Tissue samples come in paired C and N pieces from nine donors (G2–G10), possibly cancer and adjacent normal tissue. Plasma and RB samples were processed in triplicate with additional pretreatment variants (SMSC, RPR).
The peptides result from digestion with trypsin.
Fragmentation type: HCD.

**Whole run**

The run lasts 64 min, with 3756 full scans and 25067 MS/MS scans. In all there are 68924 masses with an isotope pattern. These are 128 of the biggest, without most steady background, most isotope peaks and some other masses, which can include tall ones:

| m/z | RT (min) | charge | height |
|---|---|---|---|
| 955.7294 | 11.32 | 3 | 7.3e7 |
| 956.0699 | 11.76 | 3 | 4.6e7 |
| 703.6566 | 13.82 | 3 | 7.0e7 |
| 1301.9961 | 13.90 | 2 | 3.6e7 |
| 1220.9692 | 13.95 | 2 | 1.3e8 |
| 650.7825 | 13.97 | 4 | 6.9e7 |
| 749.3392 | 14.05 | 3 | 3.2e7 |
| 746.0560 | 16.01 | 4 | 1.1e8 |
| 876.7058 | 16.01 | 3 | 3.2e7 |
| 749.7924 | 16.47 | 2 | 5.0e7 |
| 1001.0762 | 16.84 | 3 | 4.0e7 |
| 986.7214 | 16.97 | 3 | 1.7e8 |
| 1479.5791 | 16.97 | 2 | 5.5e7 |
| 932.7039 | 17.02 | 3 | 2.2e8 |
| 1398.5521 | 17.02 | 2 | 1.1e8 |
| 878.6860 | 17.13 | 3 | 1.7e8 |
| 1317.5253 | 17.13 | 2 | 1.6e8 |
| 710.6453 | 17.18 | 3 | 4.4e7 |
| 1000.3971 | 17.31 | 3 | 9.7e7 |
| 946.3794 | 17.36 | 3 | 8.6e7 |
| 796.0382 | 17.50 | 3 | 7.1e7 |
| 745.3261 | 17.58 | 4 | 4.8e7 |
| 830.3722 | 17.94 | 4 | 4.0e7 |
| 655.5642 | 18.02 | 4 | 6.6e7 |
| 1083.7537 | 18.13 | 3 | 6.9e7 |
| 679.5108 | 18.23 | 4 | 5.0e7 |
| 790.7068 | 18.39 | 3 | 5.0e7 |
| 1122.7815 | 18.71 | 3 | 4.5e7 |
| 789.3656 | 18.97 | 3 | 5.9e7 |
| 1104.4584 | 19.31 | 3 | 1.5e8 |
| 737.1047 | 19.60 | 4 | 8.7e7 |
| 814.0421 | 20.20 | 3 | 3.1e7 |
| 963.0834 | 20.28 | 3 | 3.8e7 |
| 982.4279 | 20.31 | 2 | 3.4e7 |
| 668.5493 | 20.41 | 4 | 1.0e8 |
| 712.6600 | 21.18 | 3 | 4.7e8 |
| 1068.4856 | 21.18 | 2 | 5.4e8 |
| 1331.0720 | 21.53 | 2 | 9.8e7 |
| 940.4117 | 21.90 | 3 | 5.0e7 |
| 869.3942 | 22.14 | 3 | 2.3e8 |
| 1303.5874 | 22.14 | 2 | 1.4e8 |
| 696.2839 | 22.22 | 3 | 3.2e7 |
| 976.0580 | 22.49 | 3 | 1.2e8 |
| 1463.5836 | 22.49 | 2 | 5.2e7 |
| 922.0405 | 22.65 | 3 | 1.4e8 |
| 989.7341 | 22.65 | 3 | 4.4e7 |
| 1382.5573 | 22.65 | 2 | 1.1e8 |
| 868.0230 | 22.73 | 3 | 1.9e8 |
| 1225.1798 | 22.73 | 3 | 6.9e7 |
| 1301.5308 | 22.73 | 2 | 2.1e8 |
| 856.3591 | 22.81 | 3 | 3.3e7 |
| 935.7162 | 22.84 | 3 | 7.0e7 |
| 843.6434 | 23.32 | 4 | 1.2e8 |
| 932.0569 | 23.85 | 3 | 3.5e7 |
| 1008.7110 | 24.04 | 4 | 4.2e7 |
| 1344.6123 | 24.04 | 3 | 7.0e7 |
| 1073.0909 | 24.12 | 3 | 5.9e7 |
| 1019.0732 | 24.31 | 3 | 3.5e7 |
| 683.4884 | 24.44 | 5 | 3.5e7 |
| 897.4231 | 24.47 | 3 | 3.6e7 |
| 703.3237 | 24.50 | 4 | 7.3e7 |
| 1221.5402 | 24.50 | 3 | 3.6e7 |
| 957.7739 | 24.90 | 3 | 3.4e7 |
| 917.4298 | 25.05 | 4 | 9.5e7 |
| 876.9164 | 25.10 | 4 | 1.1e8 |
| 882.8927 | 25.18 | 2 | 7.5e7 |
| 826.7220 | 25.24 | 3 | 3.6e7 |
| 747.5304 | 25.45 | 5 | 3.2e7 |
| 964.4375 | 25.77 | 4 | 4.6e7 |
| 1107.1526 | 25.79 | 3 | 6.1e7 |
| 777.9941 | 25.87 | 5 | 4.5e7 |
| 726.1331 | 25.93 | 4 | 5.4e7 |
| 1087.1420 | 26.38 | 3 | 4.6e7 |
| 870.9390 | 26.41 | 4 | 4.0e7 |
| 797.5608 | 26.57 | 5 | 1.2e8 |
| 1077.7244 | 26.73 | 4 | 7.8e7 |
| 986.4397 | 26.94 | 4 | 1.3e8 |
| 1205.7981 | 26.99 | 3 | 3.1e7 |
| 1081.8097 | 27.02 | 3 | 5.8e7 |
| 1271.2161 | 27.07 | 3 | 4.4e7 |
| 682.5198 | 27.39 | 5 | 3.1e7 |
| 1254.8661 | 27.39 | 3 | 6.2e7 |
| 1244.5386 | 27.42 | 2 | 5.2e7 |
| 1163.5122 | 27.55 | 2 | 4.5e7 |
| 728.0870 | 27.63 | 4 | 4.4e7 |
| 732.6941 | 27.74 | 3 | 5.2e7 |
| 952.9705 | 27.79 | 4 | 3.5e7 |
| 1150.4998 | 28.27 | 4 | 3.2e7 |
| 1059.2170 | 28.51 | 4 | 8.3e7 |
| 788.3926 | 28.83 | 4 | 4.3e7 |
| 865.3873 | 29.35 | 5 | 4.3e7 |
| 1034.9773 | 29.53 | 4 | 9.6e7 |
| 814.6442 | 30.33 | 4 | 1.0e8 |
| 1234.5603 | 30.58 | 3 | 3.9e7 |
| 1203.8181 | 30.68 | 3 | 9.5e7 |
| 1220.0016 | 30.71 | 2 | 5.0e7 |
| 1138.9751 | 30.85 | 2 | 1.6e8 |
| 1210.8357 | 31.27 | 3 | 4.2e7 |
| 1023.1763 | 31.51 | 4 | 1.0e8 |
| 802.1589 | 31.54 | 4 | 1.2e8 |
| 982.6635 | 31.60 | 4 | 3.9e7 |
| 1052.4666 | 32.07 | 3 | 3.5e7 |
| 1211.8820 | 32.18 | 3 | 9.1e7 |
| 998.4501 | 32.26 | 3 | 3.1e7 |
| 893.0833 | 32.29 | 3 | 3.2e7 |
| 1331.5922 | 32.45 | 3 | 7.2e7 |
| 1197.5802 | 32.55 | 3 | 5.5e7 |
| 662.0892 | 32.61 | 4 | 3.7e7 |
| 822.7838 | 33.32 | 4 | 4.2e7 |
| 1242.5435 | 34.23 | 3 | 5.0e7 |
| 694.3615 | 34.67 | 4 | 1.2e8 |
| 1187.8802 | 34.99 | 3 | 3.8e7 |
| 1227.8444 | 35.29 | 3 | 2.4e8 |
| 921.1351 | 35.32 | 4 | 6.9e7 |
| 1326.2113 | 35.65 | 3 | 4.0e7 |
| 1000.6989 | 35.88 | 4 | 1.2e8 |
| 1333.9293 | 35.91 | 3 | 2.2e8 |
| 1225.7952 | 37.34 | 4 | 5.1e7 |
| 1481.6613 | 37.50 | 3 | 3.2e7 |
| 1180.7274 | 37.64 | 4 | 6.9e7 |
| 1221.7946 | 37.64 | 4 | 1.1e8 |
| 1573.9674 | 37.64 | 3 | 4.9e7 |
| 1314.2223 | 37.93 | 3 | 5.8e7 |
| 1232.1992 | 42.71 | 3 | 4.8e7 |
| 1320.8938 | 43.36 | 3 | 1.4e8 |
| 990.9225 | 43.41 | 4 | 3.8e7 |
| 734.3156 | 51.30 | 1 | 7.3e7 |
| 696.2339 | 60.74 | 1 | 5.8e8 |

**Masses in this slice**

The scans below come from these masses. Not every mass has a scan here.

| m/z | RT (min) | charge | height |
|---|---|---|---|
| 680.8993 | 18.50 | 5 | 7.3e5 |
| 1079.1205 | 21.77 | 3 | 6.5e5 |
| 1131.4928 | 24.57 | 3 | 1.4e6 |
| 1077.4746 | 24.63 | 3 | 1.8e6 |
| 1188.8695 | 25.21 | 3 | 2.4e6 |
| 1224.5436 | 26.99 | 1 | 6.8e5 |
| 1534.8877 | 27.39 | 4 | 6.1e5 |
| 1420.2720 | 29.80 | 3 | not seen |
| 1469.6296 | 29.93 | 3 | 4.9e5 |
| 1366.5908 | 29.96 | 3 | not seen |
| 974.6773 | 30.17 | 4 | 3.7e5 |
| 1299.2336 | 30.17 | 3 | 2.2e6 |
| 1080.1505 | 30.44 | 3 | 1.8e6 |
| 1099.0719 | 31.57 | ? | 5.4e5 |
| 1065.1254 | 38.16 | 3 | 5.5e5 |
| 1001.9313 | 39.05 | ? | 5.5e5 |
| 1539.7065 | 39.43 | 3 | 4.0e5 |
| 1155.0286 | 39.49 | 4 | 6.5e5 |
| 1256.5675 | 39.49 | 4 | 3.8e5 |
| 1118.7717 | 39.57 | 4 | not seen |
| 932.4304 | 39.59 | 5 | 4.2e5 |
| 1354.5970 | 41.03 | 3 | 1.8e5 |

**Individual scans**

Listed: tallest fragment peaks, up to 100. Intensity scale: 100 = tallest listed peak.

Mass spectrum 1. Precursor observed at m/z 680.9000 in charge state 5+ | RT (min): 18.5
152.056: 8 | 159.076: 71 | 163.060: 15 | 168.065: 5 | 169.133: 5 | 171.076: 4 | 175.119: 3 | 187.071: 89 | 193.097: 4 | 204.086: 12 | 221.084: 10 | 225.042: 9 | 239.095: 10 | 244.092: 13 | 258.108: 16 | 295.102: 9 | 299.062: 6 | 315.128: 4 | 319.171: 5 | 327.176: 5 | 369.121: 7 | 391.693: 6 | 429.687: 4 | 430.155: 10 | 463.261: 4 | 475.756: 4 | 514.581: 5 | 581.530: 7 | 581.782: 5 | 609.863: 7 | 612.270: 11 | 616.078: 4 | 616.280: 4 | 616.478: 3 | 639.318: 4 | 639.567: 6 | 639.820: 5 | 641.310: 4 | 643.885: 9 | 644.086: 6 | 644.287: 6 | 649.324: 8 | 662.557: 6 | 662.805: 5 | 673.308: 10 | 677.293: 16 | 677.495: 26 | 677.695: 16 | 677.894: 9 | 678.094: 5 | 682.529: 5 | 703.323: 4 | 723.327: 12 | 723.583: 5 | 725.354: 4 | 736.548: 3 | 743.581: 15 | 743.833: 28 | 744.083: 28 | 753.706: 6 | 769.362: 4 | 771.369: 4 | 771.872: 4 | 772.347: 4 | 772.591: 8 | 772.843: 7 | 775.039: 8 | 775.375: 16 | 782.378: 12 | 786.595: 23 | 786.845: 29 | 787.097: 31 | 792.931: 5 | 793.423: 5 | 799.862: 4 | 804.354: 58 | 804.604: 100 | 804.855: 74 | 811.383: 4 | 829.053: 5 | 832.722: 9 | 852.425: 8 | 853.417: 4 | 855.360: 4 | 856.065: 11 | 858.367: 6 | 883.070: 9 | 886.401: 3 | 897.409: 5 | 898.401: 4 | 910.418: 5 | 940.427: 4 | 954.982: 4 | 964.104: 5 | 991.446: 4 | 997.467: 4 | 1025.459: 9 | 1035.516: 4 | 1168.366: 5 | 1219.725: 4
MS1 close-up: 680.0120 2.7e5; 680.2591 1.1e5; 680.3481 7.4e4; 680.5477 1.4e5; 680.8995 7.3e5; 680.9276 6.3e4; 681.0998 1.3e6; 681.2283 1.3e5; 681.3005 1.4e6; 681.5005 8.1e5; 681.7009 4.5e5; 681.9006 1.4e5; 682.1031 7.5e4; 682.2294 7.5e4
Sequence: unidentified

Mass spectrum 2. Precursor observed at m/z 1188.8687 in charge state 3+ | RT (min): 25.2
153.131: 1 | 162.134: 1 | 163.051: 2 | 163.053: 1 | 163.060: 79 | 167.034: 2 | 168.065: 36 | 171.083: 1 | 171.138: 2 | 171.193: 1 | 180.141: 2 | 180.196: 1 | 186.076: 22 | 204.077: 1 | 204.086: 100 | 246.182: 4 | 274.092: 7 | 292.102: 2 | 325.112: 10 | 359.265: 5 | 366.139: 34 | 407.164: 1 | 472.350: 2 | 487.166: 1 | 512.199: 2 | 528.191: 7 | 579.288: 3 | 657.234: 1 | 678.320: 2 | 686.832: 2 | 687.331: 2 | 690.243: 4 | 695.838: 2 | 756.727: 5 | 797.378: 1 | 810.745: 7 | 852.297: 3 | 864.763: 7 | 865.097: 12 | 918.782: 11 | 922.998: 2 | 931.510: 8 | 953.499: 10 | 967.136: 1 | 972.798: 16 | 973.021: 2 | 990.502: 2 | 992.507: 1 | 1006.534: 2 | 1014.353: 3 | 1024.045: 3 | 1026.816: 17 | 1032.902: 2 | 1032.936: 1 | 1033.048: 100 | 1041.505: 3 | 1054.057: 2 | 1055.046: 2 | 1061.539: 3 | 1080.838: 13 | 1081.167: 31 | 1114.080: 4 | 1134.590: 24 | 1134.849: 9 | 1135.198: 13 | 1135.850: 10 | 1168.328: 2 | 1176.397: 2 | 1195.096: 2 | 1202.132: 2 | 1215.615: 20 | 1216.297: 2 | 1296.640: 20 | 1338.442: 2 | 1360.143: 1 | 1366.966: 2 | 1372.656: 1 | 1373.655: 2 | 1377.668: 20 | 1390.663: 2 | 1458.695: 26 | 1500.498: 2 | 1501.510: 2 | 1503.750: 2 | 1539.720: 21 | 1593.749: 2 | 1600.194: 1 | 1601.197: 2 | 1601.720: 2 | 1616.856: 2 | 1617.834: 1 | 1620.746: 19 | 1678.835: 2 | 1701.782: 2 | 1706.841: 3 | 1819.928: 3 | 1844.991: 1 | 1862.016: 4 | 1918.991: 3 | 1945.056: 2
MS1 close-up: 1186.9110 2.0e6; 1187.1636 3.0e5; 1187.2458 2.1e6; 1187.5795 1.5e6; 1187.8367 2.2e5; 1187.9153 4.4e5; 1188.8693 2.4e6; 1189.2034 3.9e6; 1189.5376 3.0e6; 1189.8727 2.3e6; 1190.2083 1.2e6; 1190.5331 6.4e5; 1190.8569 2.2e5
Sequence: YTGTRPSNLANNTILVK, glycosylated (about 1703 Da of glycan, composition uncertain), 0.90
Fragment ions: 168.07 = ox HexNAc-2H2O, 186.08 = ox HexNAc-H2O, 204.09 = ox HexNAc, 246.18 = y2, 359.27 = y3, 366.14 = ox HexHexNAc, 472.35 = y4, 528.19 = ox Hex2HexNAc, 579.29 = b5, 686.83 = b13-H2O^2+, 687.33 = b13-NH3^2+, 695.84 = b13^2+, 756.73 = Y2^3+, 810.75 = Y3^3+, 864.76 = Y4^3+, 865.10 = Y4^3+ 13C, 918.78 = Y5^3+, 931.51 = Y0^2+, 990.50 = b9, 1033.05 = Y1^2+, 1061.54 = b10, 1134.59 = Y2^2+, 1215.62 = Y3^2+, 1296.64 = Y4^2+, 1372.66 = b13-H2O, 1373.66 = b13-NH3, 1377.67 = Y5^2+, 1390.66 = b13, 1503.75 = b14, 1862.02 = Y0

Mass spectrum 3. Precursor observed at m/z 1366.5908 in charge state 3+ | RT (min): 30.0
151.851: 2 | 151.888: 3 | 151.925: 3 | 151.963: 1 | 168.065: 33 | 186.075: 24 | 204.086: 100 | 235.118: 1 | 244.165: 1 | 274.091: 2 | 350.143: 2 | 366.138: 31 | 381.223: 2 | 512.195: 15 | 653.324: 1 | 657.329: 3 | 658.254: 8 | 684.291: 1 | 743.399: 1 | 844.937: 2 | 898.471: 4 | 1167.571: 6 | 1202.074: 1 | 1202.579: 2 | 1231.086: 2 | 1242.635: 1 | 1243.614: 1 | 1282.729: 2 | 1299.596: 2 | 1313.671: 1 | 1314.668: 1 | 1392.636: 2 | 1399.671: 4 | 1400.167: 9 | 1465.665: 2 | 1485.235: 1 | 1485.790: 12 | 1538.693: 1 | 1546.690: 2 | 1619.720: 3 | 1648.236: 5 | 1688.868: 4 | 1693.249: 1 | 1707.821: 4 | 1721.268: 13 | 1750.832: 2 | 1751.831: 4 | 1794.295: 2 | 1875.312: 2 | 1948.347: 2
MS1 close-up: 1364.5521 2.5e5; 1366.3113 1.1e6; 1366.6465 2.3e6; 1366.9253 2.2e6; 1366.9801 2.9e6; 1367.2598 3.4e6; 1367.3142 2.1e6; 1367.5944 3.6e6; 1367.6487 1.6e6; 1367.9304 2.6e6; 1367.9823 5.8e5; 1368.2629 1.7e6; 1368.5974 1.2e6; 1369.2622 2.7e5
Sequence: AEFNITLIHPK with an N-glycan of about 2815 Da, composition not settled, 0.90
Fragment ions: 168.07 = ox HexNAc-2H2O, 186.08 = ox HexNAc-H2O, 204.09 = ox HexNAc, 235.12 = internal HP, 244.17 = y2, 274.09 = ox NeuAc-H2O, 366.14 = ox HexHexNAc, 381.22 = y3, 512.20 = ox HexHexNAcFuc, 743.40 = Y1^2+, 844.94 = Y2^2+, 1282.73 = Y0, 1485.79 = Y1, 1688.87 = Y2

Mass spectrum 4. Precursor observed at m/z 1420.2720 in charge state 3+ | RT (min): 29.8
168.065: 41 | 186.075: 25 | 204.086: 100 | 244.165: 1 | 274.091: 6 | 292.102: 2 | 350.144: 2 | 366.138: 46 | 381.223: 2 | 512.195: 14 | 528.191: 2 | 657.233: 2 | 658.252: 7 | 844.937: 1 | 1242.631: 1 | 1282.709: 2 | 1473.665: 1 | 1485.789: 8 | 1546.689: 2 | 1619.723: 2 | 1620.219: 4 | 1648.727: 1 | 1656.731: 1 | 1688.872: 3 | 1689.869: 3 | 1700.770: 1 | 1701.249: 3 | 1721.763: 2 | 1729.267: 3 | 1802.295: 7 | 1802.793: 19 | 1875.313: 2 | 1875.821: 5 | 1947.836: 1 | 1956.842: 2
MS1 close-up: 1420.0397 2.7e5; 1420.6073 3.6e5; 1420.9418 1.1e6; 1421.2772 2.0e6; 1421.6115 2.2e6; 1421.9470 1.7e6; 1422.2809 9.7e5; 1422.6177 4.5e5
Sequence: AEFNITLIHPK, glycosylated (about 2976 Da of glycan, composition uncertain), 0.90
Fragment ions: 168.07 = ox HexNAc-2H2O, 186.08 = ox HexNAc-H2O, 204.09 = ox HexNAc, 244.17 = y2, 274.09 = ox NeuAc-H2O, 292.10 = ox NeuAc, 366.14 = ox HexHexNAc, 381.22 = y3, 528.19 = ox Hex2HexNAc, 657.23 = ox HexHexNAcNeuAc, 844.94 = Y2^2+, 1282.71 = Y0, 1485.79 = Y1, 1688.87 = Y2, 1689.87 = Y2 13C

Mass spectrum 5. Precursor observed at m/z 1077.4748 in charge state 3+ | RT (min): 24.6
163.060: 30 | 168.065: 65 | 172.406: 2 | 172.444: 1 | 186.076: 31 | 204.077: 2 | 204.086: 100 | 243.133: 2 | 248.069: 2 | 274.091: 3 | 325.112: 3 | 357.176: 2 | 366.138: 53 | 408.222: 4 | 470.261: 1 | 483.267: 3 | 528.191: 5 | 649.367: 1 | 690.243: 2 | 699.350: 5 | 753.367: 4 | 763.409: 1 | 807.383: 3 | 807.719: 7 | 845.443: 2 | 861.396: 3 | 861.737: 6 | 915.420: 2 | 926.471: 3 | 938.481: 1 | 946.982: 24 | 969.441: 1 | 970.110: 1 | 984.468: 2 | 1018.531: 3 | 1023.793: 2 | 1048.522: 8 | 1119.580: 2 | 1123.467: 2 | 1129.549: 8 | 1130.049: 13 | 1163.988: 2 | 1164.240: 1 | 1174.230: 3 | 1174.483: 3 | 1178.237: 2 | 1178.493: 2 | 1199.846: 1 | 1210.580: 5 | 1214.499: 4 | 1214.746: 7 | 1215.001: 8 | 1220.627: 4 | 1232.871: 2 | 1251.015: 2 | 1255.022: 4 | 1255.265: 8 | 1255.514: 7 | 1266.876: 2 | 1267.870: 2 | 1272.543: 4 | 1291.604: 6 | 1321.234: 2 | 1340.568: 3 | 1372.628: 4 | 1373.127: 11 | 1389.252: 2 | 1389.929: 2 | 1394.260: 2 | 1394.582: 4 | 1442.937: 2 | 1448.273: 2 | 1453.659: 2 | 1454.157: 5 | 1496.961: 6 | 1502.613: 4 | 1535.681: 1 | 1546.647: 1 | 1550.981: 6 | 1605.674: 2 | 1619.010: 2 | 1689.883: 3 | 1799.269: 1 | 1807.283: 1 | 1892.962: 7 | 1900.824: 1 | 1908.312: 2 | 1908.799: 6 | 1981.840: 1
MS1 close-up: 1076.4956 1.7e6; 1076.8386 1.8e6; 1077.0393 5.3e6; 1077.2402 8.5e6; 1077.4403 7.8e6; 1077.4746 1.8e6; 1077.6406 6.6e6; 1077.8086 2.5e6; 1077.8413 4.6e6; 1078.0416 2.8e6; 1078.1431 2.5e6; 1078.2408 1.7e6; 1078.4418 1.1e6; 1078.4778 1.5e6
Sequence: LEN[Glycan:HexNAc2Hex7]ITTGTYTIHAQK, 0.90
Fragment ions: 168.07 = ox HexNAc-2H2O, 186.08 = ox HexNAc-H2O, 204.09 = ox HexNAc, 243.13 = b2, 357.18 = b3, 366.14 = ox HexHexNAc, 470.26 = b4, 483.27 = y4, 528.19 = ox Hex2HexNAc, 699.35 = b13-H2O^2+, 753.37 = Y3^3+, 807.38 = Y4^3+, 807.72 = Y4^3+ 13C, 845.44 = Y0^2+, 861.40 = Y5^3+, 861.74 = Y5^3+ 13C, 946.98 = Y1^2+, 1018.53 = y9, 1048.52 = Y2^2+, 1119.58 = y10, 1129.55 = Y3^2+, 1130.05 = Y3^2+ 13C, 1210.58 = Y4^2+, 1220.63 = y11, 1291.60 = Y5^2+, 1689.88 = Y0, 1892.96 = Y1

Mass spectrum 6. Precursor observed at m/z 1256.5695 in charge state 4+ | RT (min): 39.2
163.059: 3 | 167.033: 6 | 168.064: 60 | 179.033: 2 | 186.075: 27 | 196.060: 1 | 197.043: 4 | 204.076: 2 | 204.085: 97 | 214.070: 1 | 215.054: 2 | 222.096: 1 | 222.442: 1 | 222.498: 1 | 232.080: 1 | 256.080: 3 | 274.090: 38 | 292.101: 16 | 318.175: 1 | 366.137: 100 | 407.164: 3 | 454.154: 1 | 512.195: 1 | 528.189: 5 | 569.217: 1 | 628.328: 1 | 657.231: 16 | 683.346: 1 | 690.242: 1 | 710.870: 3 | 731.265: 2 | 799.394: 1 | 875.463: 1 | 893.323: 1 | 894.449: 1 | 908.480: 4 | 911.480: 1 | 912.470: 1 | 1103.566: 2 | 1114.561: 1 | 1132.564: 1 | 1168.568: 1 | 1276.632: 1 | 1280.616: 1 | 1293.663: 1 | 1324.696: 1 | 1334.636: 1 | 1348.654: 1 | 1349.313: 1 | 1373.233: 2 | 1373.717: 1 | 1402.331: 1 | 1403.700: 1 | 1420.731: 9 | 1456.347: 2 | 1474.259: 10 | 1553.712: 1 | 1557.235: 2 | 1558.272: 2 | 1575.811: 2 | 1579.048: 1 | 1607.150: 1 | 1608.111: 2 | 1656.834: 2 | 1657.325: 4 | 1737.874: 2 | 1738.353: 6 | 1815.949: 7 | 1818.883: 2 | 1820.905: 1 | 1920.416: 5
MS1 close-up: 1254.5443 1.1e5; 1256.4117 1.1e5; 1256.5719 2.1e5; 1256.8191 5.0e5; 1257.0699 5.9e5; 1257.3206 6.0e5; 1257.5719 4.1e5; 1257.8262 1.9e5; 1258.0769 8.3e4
Sequence: IADTNITSIPQGLPPSLTELHLDGNK with an N-glycan of about 2279 Da, composition not settled, 0.90
Fragment ions: 168.06 = ox HexNAc-2H2O, 186.08 = ox HexNAc-H2O, 204.09 = ox HexNAc, 274.09 = ox NeuAc-H2O, 292.10 = ox NeuAc, 318.18 = y3, 366.14 = ox HexHexNAc, 528.19 = ox Hex2HexNAc, 628.33 = b6, 657.23 = ox HexHexNAcNeuAc, 683.35 = y6, 710.87 = y13^2+, 908.48 = y17^2+, 911.48 = b9-H2O, 912.47 = b9-NH3, 1324.70 = b13, 1403.70 = y13-NH3, 1420.73 = y13, 1474.26 = Y1^2+, 1575.81 = Y2^2+, 1656.83 = Y3^2+, 1657.33 = Y3^2+ 13C, 1737.87 = Y4^2+, 1815.95 = y17, 1818.88 = Y5^2+

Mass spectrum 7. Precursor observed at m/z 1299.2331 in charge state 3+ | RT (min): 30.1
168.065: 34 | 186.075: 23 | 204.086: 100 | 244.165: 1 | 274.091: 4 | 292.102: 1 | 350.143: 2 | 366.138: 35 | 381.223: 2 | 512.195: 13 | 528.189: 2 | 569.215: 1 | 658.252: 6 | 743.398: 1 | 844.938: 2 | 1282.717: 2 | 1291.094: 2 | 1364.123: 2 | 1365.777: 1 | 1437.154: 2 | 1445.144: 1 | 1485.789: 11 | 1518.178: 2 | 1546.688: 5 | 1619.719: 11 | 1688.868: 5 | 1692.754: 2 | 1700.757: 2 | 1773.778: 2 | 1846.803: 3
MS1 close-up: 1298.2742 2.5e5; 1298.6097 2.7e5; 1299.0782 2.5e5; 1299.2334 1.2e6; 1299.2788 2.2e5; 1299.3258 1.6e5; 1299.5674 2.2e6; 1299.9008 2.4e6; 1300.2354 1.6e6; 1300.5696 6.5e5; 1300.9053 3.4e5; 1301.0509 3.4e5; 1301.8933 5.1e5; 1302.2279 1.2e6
Sequence: AEFNITLIHPK carrying about 2612 Da of N-glycan of unsettled composition, taking the precursor as the M+1 isotope peak, 0.90
Fragment ions: 168.07 = ox HexNAc-2H2O, 186.08 = ox HexNAc-H2O, 204.09 = ox HexNAc, 244.17 = y2, 274.09 = ox NeuAc-H2O, 292.10 = ox NeuAc, 366.14 = ox HexHexNAc, 381.22 = y3, 512.20 = ox HexHexNAcFuc, 528.19 = ox Hex2HexNAc, 743.40 = Y1^2+, 844.94 = Y2^2+, 1282.72 = Y0, 1485.79 = Y1, 1688.87 = Y2

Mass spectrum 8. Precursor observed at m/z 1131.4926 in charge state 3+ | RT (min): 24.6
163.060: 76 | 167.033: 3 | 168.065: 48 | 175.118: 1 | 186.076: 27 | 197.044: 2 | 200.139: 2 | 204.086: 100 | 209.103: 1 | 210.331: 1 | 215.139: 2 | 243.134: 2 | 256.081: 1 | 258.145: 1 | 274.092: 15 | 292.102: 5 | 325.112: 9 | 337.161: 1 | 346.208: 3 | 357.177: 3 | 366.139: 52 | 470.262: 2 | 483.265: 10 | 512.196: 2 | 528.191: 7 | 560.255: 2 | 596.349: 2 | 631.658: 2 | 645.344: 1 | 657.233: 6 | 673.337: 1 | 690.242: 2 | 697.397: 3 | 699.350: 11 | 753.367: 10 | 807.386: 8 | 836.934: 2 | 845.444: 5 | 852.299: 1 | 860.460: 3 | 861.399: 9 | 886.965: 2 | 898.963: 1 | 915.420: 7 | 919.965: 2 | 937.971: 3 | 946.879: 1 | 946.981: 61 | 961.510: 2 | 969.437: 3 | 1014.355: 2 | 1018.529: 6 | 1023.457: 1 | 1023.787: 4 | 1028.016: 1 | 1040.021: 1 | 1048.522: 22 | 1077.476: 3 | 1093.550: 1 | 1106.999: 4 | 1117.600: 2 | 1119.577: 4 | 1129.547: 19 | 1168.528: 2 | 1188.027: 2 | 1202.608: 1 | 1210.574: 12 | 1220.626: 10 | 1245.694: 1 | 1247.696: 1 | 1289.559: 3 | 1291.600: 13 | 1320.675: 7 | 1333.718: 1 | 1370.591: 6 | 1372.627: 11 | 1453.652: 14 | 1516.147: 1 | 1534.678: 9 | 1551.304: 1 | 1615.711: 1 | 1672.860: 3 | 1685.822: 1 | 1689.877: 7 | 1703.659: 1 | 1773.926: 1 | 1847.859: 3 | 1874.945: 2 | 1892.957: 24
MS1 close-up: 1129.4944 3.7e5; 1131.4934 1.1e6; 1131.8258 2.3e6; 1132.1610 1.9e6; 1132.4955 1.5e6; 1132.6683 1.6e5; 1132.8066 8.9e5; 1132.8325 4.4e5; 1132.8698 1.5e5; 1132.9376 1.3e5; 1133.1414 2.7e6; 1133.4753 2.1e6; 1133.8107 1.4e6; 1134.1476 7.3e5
Sequence: LENITTGTYTIHAQK with an N-glycan of about 1703 Da, composition not settled, 0.90
Fragment ions: 168.07 = ox HexNAc-2H2O, 186.08 = ox HexNAc-H2O, 204.09 = ox HexNAc, 209.10 = internal HA, 215.14 = a2, 243.13 = b2, 258.15 = y2-NH3, 337.16 = internal HAQ, 346.21 = y3, 357.18 = b3, 366.14 = ox HexHexNAc, 470.26 = b4, 483.27 = y4, 528.19 = ox Hex2HexNAc, 596.35 = y5, 631.66 = Y1^3+, 697.40 = y6, 699.35 = b13-H2O^2+, 753.37 = Y3^3+, 807.39 = Y4^3+, 845.44 = Y0^2+, 860.46 = y7, 861.40 = Y5^3+, 946.98 = Y1^2+, 961.51 = y8, 1018.53 = y9, 1048.52 = Y2^2+, 1119.58 = y10, 1129.55 = Y3^2+, 1202.61 = y11-H2O, 1210.57 = Y4^2+, 1220.63 = y11, 1291.60 = Y5^2+, 1333.72 = y12, 1689.88 = Y0, 1892.96 = Y1

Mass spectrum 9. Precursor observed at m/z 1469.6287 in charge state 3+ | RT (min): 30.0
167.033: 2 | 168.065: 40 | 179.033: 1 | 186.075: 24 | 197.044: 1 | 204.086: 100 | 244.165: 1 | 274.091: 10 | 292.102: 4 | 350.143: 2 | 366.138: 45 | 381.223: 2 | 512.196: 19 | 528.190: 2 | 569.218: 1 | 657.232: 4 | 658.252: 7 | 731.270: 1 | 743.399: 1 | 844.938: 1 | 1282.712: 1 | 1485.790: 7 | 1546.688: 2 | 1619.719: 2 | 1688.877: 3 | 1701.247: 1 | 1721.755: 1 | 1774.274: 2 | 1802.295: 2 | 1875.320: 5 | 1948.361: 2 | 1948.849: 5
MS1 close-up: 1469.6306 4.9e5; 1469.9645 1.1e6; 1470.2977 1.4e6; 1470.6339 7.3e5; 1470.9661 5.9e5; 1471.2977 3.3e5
Sequence: AEFN[Glycan:HexNAc7Hex6Fuc1NeuAc2]ITLIHPK at M+2, 0.90
Fragment ions: 168.07 = ox HexNAc-2H2O, 186.08 = ox HexNAc-H2O, 204.09 = ox HexNAc, 244.17 = y2, 274.09 = ox NeuAc-H2O, 292.10 = ox NeuAc, 366.14 = ox HexHexNAc, 381.22 = y3, 512.20 = ox HexHexNAcFuc, 528.19 = ox Hex2HexNAc, 657.23 = ox HexHexNAcNeuAc, 743.40 = Y1^2+, 844.94 = Y2^2+, 1282.71 = Y0, 1485.79 = Y1, 1688.88 = Y2

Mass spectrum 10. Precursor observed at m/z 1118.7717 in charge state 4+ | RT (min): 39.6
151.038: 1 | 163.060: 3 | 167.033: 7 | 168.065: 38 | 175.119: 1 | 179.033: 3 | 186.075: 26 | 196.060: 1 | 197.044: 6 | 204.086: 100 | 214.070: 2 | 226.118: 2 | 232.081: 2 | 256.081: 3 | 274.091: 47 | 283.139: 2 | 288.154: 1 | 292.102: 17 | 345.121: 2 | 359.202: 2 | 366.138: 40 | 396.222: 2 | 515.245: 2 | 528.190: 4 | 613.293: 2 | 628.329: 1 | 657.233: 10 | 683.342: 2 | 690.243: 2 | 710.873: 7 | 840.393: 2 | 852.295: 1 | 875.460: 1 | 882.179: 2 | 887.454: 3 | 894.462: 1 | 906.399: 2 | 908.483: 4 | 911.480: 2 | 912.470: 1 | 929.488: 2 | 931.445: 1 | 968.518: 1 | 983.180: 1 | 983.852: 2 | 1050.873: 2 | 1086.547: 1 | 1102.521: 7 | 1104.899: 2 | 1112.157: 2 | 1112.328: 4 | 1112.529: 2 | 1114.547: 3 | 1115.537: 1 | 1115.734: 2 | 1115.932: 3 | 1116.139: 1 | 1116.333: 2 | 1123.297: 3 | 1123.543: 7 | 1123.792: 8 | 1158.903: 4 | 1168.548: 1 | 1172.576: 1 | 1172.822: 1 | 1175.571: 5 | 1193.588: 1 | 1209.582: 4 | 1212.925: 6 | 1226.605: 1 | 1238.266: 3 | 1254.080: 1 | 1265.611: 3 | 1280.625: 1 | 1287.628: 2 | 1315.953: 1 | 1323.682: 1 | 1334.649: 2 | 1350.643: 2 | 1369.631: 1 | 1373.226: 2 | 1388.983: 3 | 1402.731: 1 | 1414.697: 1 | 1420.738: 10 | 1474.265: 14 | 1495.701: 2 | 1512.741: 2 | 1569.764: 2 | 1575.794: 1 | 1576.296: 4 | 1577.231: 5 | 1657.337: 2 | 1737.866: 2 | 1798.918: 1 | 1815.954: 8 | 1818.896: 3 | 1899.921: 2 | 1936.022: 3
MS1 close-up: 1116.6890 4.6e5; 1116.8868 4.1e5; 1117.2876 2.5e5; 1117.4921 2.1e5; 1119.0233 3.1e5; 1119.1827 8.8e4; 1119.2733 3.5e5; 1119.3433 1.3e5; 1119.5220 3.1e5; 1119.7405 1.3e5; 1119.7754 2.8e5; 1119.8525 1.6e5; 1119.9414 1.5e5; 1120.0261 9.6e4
Sequence: IADTNITSIPQGLPPSLTELHLDGNK plus an N-glycan near 1728 Da; its composition is open, 0.90
Fragment ions: 168.07 = ox HexNAc-2H2O, 186.08 = ox HexNAc-H2O, 204.09 = ox HexNAc, 226.12 = internal PQ, 283.14 = internal PQG, 366.14 = ox HexHexNAc, 396.22 = internal IPQG, 515.25 = b5, 528.19 = ox Hex2HexNAc, 628.33 = b6, 683.34 = y6, 710.87 = y13^2+, 908.48 = y17^2+, 911.48 = b9-H2O, 912.47 = b9-NH3, 929.49 = b9, 983.18 = Y1^3+, 1050.87 = Y2^3+, 1158.90 = Y4^3+, 1212.93 = Y5^3+, 1323.68 = y12, 1402.73 = y13-H2O, 1420.74 = y13, 1474.27 = Y1^2+, 1575.79 = Y2^2+, 1576.30 = Y2^2+ 13C, 1737.87 = Y4^2+, 1798.92 = y17-NH3, 1815.95 = y17, 1818.90 = Y5^2+

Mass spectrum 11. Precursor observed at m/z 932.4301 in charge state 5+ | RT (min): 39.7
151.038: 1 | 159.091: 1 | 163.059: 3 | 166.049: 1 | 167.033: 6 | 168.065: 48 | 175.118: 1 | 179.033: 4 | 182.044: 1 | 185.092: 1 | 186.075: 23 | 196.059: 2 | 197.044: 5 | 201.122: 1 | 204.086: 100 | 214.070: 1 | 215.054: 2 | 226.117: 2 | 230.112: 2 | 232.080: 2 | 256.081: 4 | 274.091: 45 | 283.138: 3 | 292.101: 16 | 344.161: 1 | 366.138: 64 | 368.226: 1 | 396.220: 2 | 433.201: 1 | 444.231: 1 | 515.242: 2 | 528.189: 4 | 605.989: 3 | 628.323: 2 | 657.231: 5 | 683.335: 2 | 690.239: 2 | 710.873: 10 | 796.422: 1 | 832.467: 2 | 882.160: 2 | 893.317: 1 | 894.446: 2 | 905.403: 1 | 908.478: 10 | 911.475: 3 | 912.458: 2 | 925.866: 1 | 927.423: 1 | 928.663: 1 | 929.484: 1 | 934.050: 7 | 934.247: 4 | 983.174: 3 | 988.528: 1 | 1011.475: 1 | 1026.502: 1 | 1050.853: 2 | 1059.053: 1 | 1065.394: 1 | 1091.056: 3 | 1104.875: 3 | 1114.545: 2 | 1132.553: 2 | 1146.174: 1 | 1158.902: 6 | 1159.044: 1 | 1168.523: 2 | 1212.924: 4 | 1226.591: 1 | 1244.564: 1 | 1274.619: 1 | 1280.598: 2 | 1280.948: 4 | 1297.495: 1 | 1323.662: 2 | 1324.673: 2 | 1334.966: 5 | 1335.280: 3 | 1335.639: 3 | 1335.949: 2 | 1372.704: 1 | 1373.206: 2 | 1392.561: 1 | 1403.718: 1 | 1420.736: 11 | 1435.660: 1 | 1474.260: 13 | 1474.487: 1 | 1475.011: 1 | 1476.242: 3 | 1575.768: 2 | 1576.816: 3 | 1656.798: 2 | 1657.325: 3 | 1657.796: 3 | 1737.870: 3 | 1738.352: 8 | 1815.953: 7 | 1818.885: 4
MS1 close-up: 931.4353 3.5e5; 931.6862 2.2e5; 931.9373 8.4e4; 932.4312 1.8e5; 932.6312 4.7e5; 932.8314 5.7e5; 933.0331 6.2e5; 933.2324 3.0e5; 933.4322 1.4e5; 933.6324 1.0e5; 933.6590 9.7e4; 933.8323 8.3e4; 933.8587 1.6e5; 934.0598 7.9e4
Sequence: IADTN[Glycan:HexNAc4Hex5NeuAc1]ITSIPQGLPPSLTELHLDGNK, 0.90
Fragment ions: 168.07 = ox HexNAc-2H2O, 185.09 = internal PS, 186.08 = ox HexNAc-H2O, 201.12 = internal SI, 204.09 = ox HexNAc, 226.12 = internal PQ, 274.09 = ox NeuAc-H2O, 283.14 = internal PQG, 292.10 = ox NeuAc, 366.14 = ox HexHexNAc, 396.22 = internal IPQG, 433.20 = y4, 515.24 = b5, 528.19 = ox Hex2HexNAc, 605.99 = y17^3+, 628.32 = b6, 657.23 = ox HexHexNAcNeuAc, 683.34 = y6, 710.87 = y13^2+, 796.42 = y7, 908.48 = y17^2+, 911.48 = b9-H2O, 912.46 = b9-NH3, 929.48 = b9, 983.17 = Y1^3+, 1026.50 = y9, 1050.85 = Y2^3+, 1059.05 = y20^2+, 1104.88 = Y3^3+, 1158.90 = Y4^3+, 1212.92 = Y5^3+, 1372.70 = Y0^2+, 1373.21 = Y0^2+ 13C, 1403.72 = y13-NH3, 1420.74 = y13, 1474.26 = Y1^2+, 1737.87 = Y4^2+, 1815.95 = y17, 1818.89 = Y5^2+

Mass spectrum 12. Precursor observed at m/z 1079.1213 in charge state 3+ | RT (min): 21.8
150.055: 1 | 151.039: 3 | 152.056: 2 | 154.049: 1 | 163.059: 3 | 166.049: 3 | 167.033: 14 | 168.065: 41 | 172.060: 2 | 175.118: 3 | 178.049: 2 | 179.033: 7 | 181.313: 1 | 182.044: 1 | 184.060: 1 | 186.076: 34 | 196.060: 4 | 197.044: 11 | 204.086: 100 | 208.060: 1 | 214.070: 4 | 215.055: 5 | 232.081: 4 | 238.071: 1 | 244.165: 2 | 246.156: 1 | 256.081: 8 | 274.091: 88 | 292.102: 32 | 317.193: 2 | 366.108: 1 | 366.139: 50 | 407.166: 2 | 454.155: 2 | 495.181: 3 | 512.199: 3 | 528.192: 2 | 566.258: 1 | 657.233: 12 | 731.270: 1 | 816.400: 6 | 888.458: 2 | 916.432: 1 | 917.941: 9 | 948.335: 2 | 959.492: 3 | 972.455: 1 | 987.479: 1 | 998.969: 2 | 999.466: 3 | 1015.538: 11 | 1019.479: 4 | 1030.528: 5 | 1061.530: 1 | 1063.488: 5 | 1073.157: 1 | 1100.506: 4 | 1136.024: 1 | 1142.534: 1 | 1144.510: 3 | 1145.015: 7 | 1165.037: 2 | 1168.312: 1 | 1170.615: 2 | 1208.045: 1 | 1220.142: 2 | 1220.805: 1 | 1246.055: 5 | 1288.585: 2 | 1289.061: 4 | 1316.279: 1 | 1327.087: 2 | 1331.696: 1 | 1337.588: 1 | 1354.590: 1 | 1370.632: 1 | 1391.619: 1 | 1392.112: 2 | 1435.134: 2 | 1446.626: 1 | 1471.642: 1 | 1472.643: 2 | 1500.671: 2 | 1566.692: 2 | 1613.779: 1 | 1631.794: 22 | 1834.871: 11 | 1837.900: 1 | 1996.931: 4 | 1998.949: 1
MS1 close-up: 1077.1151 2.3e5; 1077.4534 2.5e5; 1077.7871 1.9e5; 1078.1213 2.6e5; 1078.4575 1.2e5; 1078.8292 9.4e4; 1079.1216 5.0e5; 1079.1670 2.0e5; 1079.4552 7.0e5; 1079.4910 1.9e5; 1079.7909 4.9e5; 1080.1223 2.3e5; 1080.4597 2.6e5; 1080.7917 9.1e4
Sequence: GQDSTIAASEQQVAAR + O-linked sugar of composition HexNAc2Hex2NeuAc3 (+1603.551 Da) (site open), 0.90
Fragment ions: 168.07 = ox HexNAc-2H2O, 175.12 = y1, 186.08 = ox HexNAc-H2O, 204.09 = ox HexNAc, 246.16 = y2, 274.09 = ox NeuAc-H2O, 292.10 = ox NeuAc, 317.19 = y3, 366.14 = ox HexHexNAc, 528.19 = ox Hex2HexNAc, 657.23 = ox HexHexNAcNeuAc, 816.40 = Y0^2+, 888.46 = y8, 917.94 = Y1^2+, 959.49 = y9, 1030.53 = y10, 1331.70 = y13, 1631.79 = Y0, 1834.87 = Y1

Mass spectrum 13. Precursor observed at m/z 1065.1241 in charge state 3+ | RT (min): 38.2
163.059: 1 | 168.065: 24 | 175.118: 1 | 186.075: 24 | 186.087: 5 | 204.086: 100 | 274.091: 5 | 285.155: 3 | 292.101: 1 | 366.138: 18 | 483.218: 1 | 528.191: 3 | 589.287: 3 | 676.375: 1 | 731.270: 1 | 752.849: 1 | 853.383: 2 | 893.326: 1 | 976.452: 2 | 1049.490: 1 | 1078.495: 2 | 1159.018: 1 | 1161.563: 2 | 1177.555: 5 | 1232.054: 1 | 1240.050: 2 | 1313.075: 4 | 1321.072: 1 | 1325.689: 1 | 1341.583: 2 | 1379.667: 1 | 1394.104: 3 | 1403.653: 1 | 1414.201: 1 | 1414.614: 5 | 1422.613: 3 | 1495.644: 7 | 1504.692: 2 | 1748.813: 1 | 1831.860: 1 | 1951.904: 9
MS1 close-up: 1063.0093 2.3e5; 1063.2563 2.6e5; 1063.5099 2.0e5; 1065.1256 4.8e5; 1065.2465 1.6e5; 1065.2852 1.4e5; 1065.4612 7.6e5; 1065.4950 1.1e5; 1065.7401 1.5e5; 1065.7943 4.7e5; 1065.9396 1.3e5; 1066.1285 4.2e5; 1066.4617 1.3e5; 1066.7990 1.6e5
Sequence: GQVYPWGNWFQPNR carrying about 1445 Da of N-glycan of unsettled composition, 0.90
Fragment ions: 168.07 = ox HexNAc-2H2O, 175.12 = y1, 186.08 = ox HexNAc-H2O, 186.09 = b2, 204.09 = ox HexNAc, 285.16 = b3, 366.14 = ox HexHexNAc, 528.19 = ox Hex2HexNAc, 976.45 = Y1^2+, 1049.49 = Y1+Fuc^2+, 1159.02 = Y3^2+, 1240.05 = Y4^2+, 1321.07 = Y5^2+, 1748.81 = Y0, 1951.90 = Y1

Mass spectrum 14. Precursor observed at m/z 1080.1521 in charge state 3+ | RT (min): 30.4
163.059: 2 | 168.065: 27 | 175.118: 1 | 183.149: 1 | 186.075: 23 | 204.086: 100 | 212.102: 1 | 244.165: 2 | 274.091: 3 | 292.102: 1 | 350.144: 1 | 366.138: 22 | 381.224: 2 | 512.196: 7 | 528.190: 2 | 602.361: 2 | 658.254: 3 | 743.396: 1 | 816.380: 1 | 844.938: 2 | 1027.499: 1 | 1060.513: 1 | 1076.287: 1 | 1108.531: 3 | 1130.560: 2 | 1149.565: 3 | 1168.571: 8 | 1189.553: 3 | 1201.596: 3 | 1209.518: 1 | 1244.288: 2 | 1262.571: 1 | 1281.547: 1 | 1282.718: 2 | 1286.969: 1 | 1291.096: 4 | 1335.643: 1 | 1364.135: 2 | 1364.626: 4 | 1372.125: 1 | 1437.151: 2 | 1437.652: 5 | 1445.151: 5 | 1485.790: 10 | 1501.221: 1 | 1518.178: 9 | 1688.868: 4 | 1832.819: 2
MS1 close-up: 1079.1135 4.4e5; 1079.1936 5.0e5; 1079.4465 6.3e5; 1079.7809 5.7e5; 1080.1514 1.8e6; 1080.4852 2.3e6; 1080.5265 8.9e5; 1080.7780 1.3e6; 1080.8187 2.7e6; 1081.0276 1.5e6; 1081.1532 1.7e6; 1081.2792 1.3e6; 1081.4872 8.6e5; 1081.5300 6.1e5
Sequence: AEFNITLIHPK with an N-glycan of about 1956 Da, composition not settled, 0.90
Fragment ions: 168.07 = ox HexNAc-2H2O, 186.08 = ox HexNAc-H2O, 204.09 = ox HexNAc, 244.17 = y2, 366.14 = ox HexHexNAc, 381.22 = y3, 512.20 = ox HexHexNAcFuc, 528.19 = ox Hex2HexNAc, 743.40 = Y1^2+, 844.94 = Y2^2+, 1282.72 = Y0, 1485.79 = Y1, 1688.87 = Y2

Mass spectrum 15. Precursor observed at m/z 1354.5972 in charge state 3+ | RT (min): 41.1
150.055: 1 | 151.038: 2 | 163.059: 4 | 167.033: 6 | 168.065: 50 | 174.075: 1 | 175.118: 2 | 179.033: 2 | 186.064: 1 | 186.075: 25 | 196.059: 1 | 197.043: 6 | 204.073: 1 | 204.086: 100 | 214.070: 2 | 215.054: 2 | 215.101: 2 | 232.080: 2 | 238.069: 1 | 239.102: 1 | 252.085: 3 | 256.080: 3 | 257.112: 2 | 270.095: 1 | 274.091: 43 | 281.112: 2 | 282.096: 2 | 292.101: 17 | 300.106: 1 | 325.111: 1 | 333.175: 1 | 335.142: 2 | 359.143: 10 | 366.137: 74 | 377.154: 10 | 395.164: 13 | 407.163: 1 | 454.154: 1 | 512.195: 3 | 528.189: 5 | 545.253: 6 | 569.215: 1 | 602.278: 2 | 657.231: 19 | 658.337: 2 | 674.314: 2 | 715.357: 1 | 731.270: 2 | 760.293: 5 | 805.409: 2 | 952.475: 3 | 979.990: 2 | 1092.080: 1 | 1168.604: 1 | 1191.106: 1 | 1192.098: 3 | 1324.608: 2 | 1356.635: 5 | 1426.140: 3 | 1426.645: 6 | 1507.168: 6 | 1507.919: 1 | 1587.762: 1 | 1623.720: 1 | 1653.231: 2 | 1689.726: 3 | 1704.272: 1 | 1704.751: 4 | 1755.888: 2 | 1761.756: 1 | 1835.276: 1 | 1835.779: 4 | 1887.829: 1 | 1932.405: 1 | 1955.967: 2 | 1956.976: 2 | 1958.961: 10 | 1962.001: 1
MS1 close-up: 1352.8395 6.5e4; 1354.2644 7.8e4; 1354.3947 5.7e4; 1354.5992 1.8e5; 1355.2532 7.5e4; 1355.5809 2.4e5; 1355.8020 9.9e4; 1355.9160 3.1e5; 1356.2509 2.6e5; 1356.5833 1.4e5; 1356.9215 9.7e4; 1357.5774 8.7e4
Sequence: YLGNATAIFFLPDEGK, glycosylated (about 2305 Da of glycan, composition uncertain), taking the precursor as the M+1 isotope peak, 0.90
Fragment ions: 168.07 = ox HexNAc-2H2O, 186.08 = ox HexNAc-H2O, 204.09 = ox HexNAc, 333.18 = y3, 366.14 = ox HexHexNAc, 512.20 = ox HexHexNAcFuc, 528.19 = ox Hex2HexNAc, 545.25 = y5, 658.34 = y6, 674.31 = b7-NH3, 805.41 = y7, 952.48 = y8, 979.99 = Y1^2+, 1324.61 = Y5^2+, 1755.89 = Y0, 1958.96 = Y1

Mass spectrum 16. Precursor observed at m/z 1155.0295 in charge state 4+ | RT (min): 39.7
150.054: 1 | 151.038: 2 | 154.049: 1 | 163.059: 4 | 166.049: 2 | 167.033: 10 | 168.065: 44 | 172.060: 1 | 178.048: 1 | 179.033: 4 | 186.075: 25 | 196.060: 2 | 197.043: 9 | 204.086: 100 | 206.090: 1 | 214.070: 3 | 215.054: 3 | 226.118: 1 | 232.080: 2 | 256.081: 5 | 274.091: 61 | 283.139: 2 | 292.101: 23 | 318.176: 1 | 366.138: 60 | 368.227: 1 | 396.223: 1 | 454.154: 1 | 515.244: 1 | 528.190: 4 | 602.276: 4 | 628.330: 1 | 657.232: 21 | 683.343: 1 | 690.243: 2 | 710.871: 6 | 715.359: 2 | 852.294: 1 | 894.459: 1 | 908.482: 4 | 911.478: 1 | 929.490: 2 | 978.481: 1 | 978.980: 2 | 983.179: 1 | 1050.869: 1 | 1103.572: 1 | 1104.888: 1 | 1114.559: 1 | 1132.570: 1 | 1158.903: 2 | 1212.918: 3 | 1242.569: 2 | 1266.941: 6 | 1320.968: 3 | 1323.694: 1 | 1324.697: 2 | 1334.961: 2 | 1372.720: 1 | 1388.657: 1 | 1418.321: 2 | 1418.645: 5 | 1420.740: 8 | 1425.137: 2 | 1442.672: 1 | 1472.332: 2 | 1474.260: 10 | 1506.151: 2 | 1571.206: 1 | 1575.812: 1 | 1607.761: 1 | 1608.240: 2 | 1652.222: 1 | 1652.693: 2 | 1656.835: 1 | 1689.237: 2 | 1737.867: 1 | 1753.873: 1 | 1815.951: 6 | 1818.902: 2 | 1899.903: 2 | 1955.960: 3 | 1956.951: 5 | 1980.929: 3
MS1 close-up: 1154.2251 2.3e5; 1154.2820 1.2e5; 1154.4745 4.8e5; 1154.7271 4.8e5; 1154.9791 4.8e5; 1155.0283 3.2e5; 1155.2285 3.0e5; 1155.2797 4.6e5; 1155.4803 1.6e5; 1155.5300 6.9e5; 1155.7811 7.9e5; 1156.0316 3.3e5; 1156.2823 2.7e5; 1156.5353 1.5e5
Sequence: IADTN[Glycan:HexNAc3Hex6NeuAc1]ITSIPQGLPPSLTELHLDGNK, 0.90
Fragment ions: 168.07 = ox HexNAc-2H2O, 186.08 = ox HexNAc-H2O, 204.09 = ox HexNAc, 226.12 = internal PQ, 274.09 = ox NeuAc-H2O, 283.14 = internal PQG, 292.10 = ox NeuAc, 318.18 = y3, 366.14 = ox HexHexNAc, 396.22 = internal IPQG, 515.24 = b5, 528.19 = ox Hex2HexNAc, 628.33 = b6, 657.23 = ox HexHexNAcNeuAc, 683.34 = y6, 710.87 = y13^2+, 908.48 = y17^2+, 911.48 = b9-H2O, 929.49 = b9, 983.18 = Y1^3+, 1050.87 = Y2^3+, 1104.89 = Y3^3+, 1158.90 = Y4^3+, 1212.92 = Y5^3+, 1323.69 = y12, 1324.70 = b13, 1372.72 = Y0^2+, 1420.74 = y13, 1474.26 = Y1^2+, 1575.81 = Y2^2+, 1656.84 = Y3^2+, 1737.87 = Y4^2+, 1815.95 = y17

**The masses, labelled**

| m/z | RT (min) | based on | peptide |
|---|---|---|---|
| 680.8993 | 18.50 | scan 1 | not assigned |
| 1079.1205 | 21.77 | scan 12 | GQDSTIAASEQQVAAR and O-linked sugar of composition HexNAc2Hex2NeuAc3 (+1603.551 Da), position not fixed by the fragments |
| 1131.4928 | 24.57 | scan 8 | LENITTGTYTIHAQK plus an N-glycan near 1703 Da; its composition is open |
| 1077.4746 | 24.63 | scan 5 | LEN[Glycan:HexNAc2Hex7]ITTGTYTIHAQK |
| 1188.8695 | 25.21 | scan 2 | YTGTRPSNLANNTILVK plus an N-glycan near 1703 Da; its composition is open |
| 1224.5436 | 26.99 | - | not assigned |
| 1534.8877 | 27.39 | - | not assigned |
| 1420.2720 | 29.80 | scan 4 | AEFNITLIHPK carrying about 2976 Da of N-glycan of unsettled composition |
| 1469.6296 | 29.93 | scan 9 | AEFN[Glycan:HexNAc7Hex6Fuc1NeuAc2]ITLIHPK at M+2 |
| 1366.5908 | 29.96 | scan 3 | AEFNITLIHPK, glycosylated (about 2815 Da of glycan, composition uncertain) |
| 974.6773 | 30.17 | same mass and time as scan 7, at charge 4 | AEFNITLIHPK with an N-glycan of about 2612 Da, composition not settled, taking the precursor as the M+1 isotope peak |
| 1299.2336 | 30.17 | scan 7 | AEFNITLIHPK with an N-glycan of about 2612 Da, composition not settled, taking the precursor as the M+1 isotope peak |
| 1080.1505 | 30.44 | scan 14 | AEFNITLIHPK, glycosylated (about 1956 Da of glycan, composition uncertain) |
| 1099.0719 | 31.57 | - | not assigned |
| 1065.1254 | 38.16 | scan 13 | GQVYPWGNWFQPNR carrying about 1445 Da of N-glycan of unsettled composition |
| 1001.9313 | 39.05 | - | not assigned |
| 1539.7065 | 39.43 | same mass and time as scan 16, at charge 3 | IADTN[Glycan:HexNAc3Hex6NeuAc1]ITSIPQGLPPSLTELHLDGNK |
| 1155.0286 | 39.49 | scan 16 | IADTN[Glycan:HexNAc3Hex6NeuAc1]ITSIPQGLPPSLTELHLDGNK |
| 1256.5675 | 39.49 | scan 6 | IADTNITSIPQGLPPSLTELHLDGNK plus an N-glycan near 2279 Da; its composition is open |
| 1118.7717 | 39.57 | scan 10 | IADTNITSIPQGLPPSLTELHLDGNK carrying about 1728 Da of N-glycan of unsettled composition |
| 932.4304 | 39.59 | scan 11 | IADTN[Glycan:HexNAc4Hex5NeuAc1]ITSIPQGLPPSLTELHLDGNK |
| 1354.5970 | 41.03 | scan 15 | YLGNATAIFFLPDEGK, glycosylated (about 2305 Da of glycan, composition uncertain), taking the precursor as the M+1 isotope peak |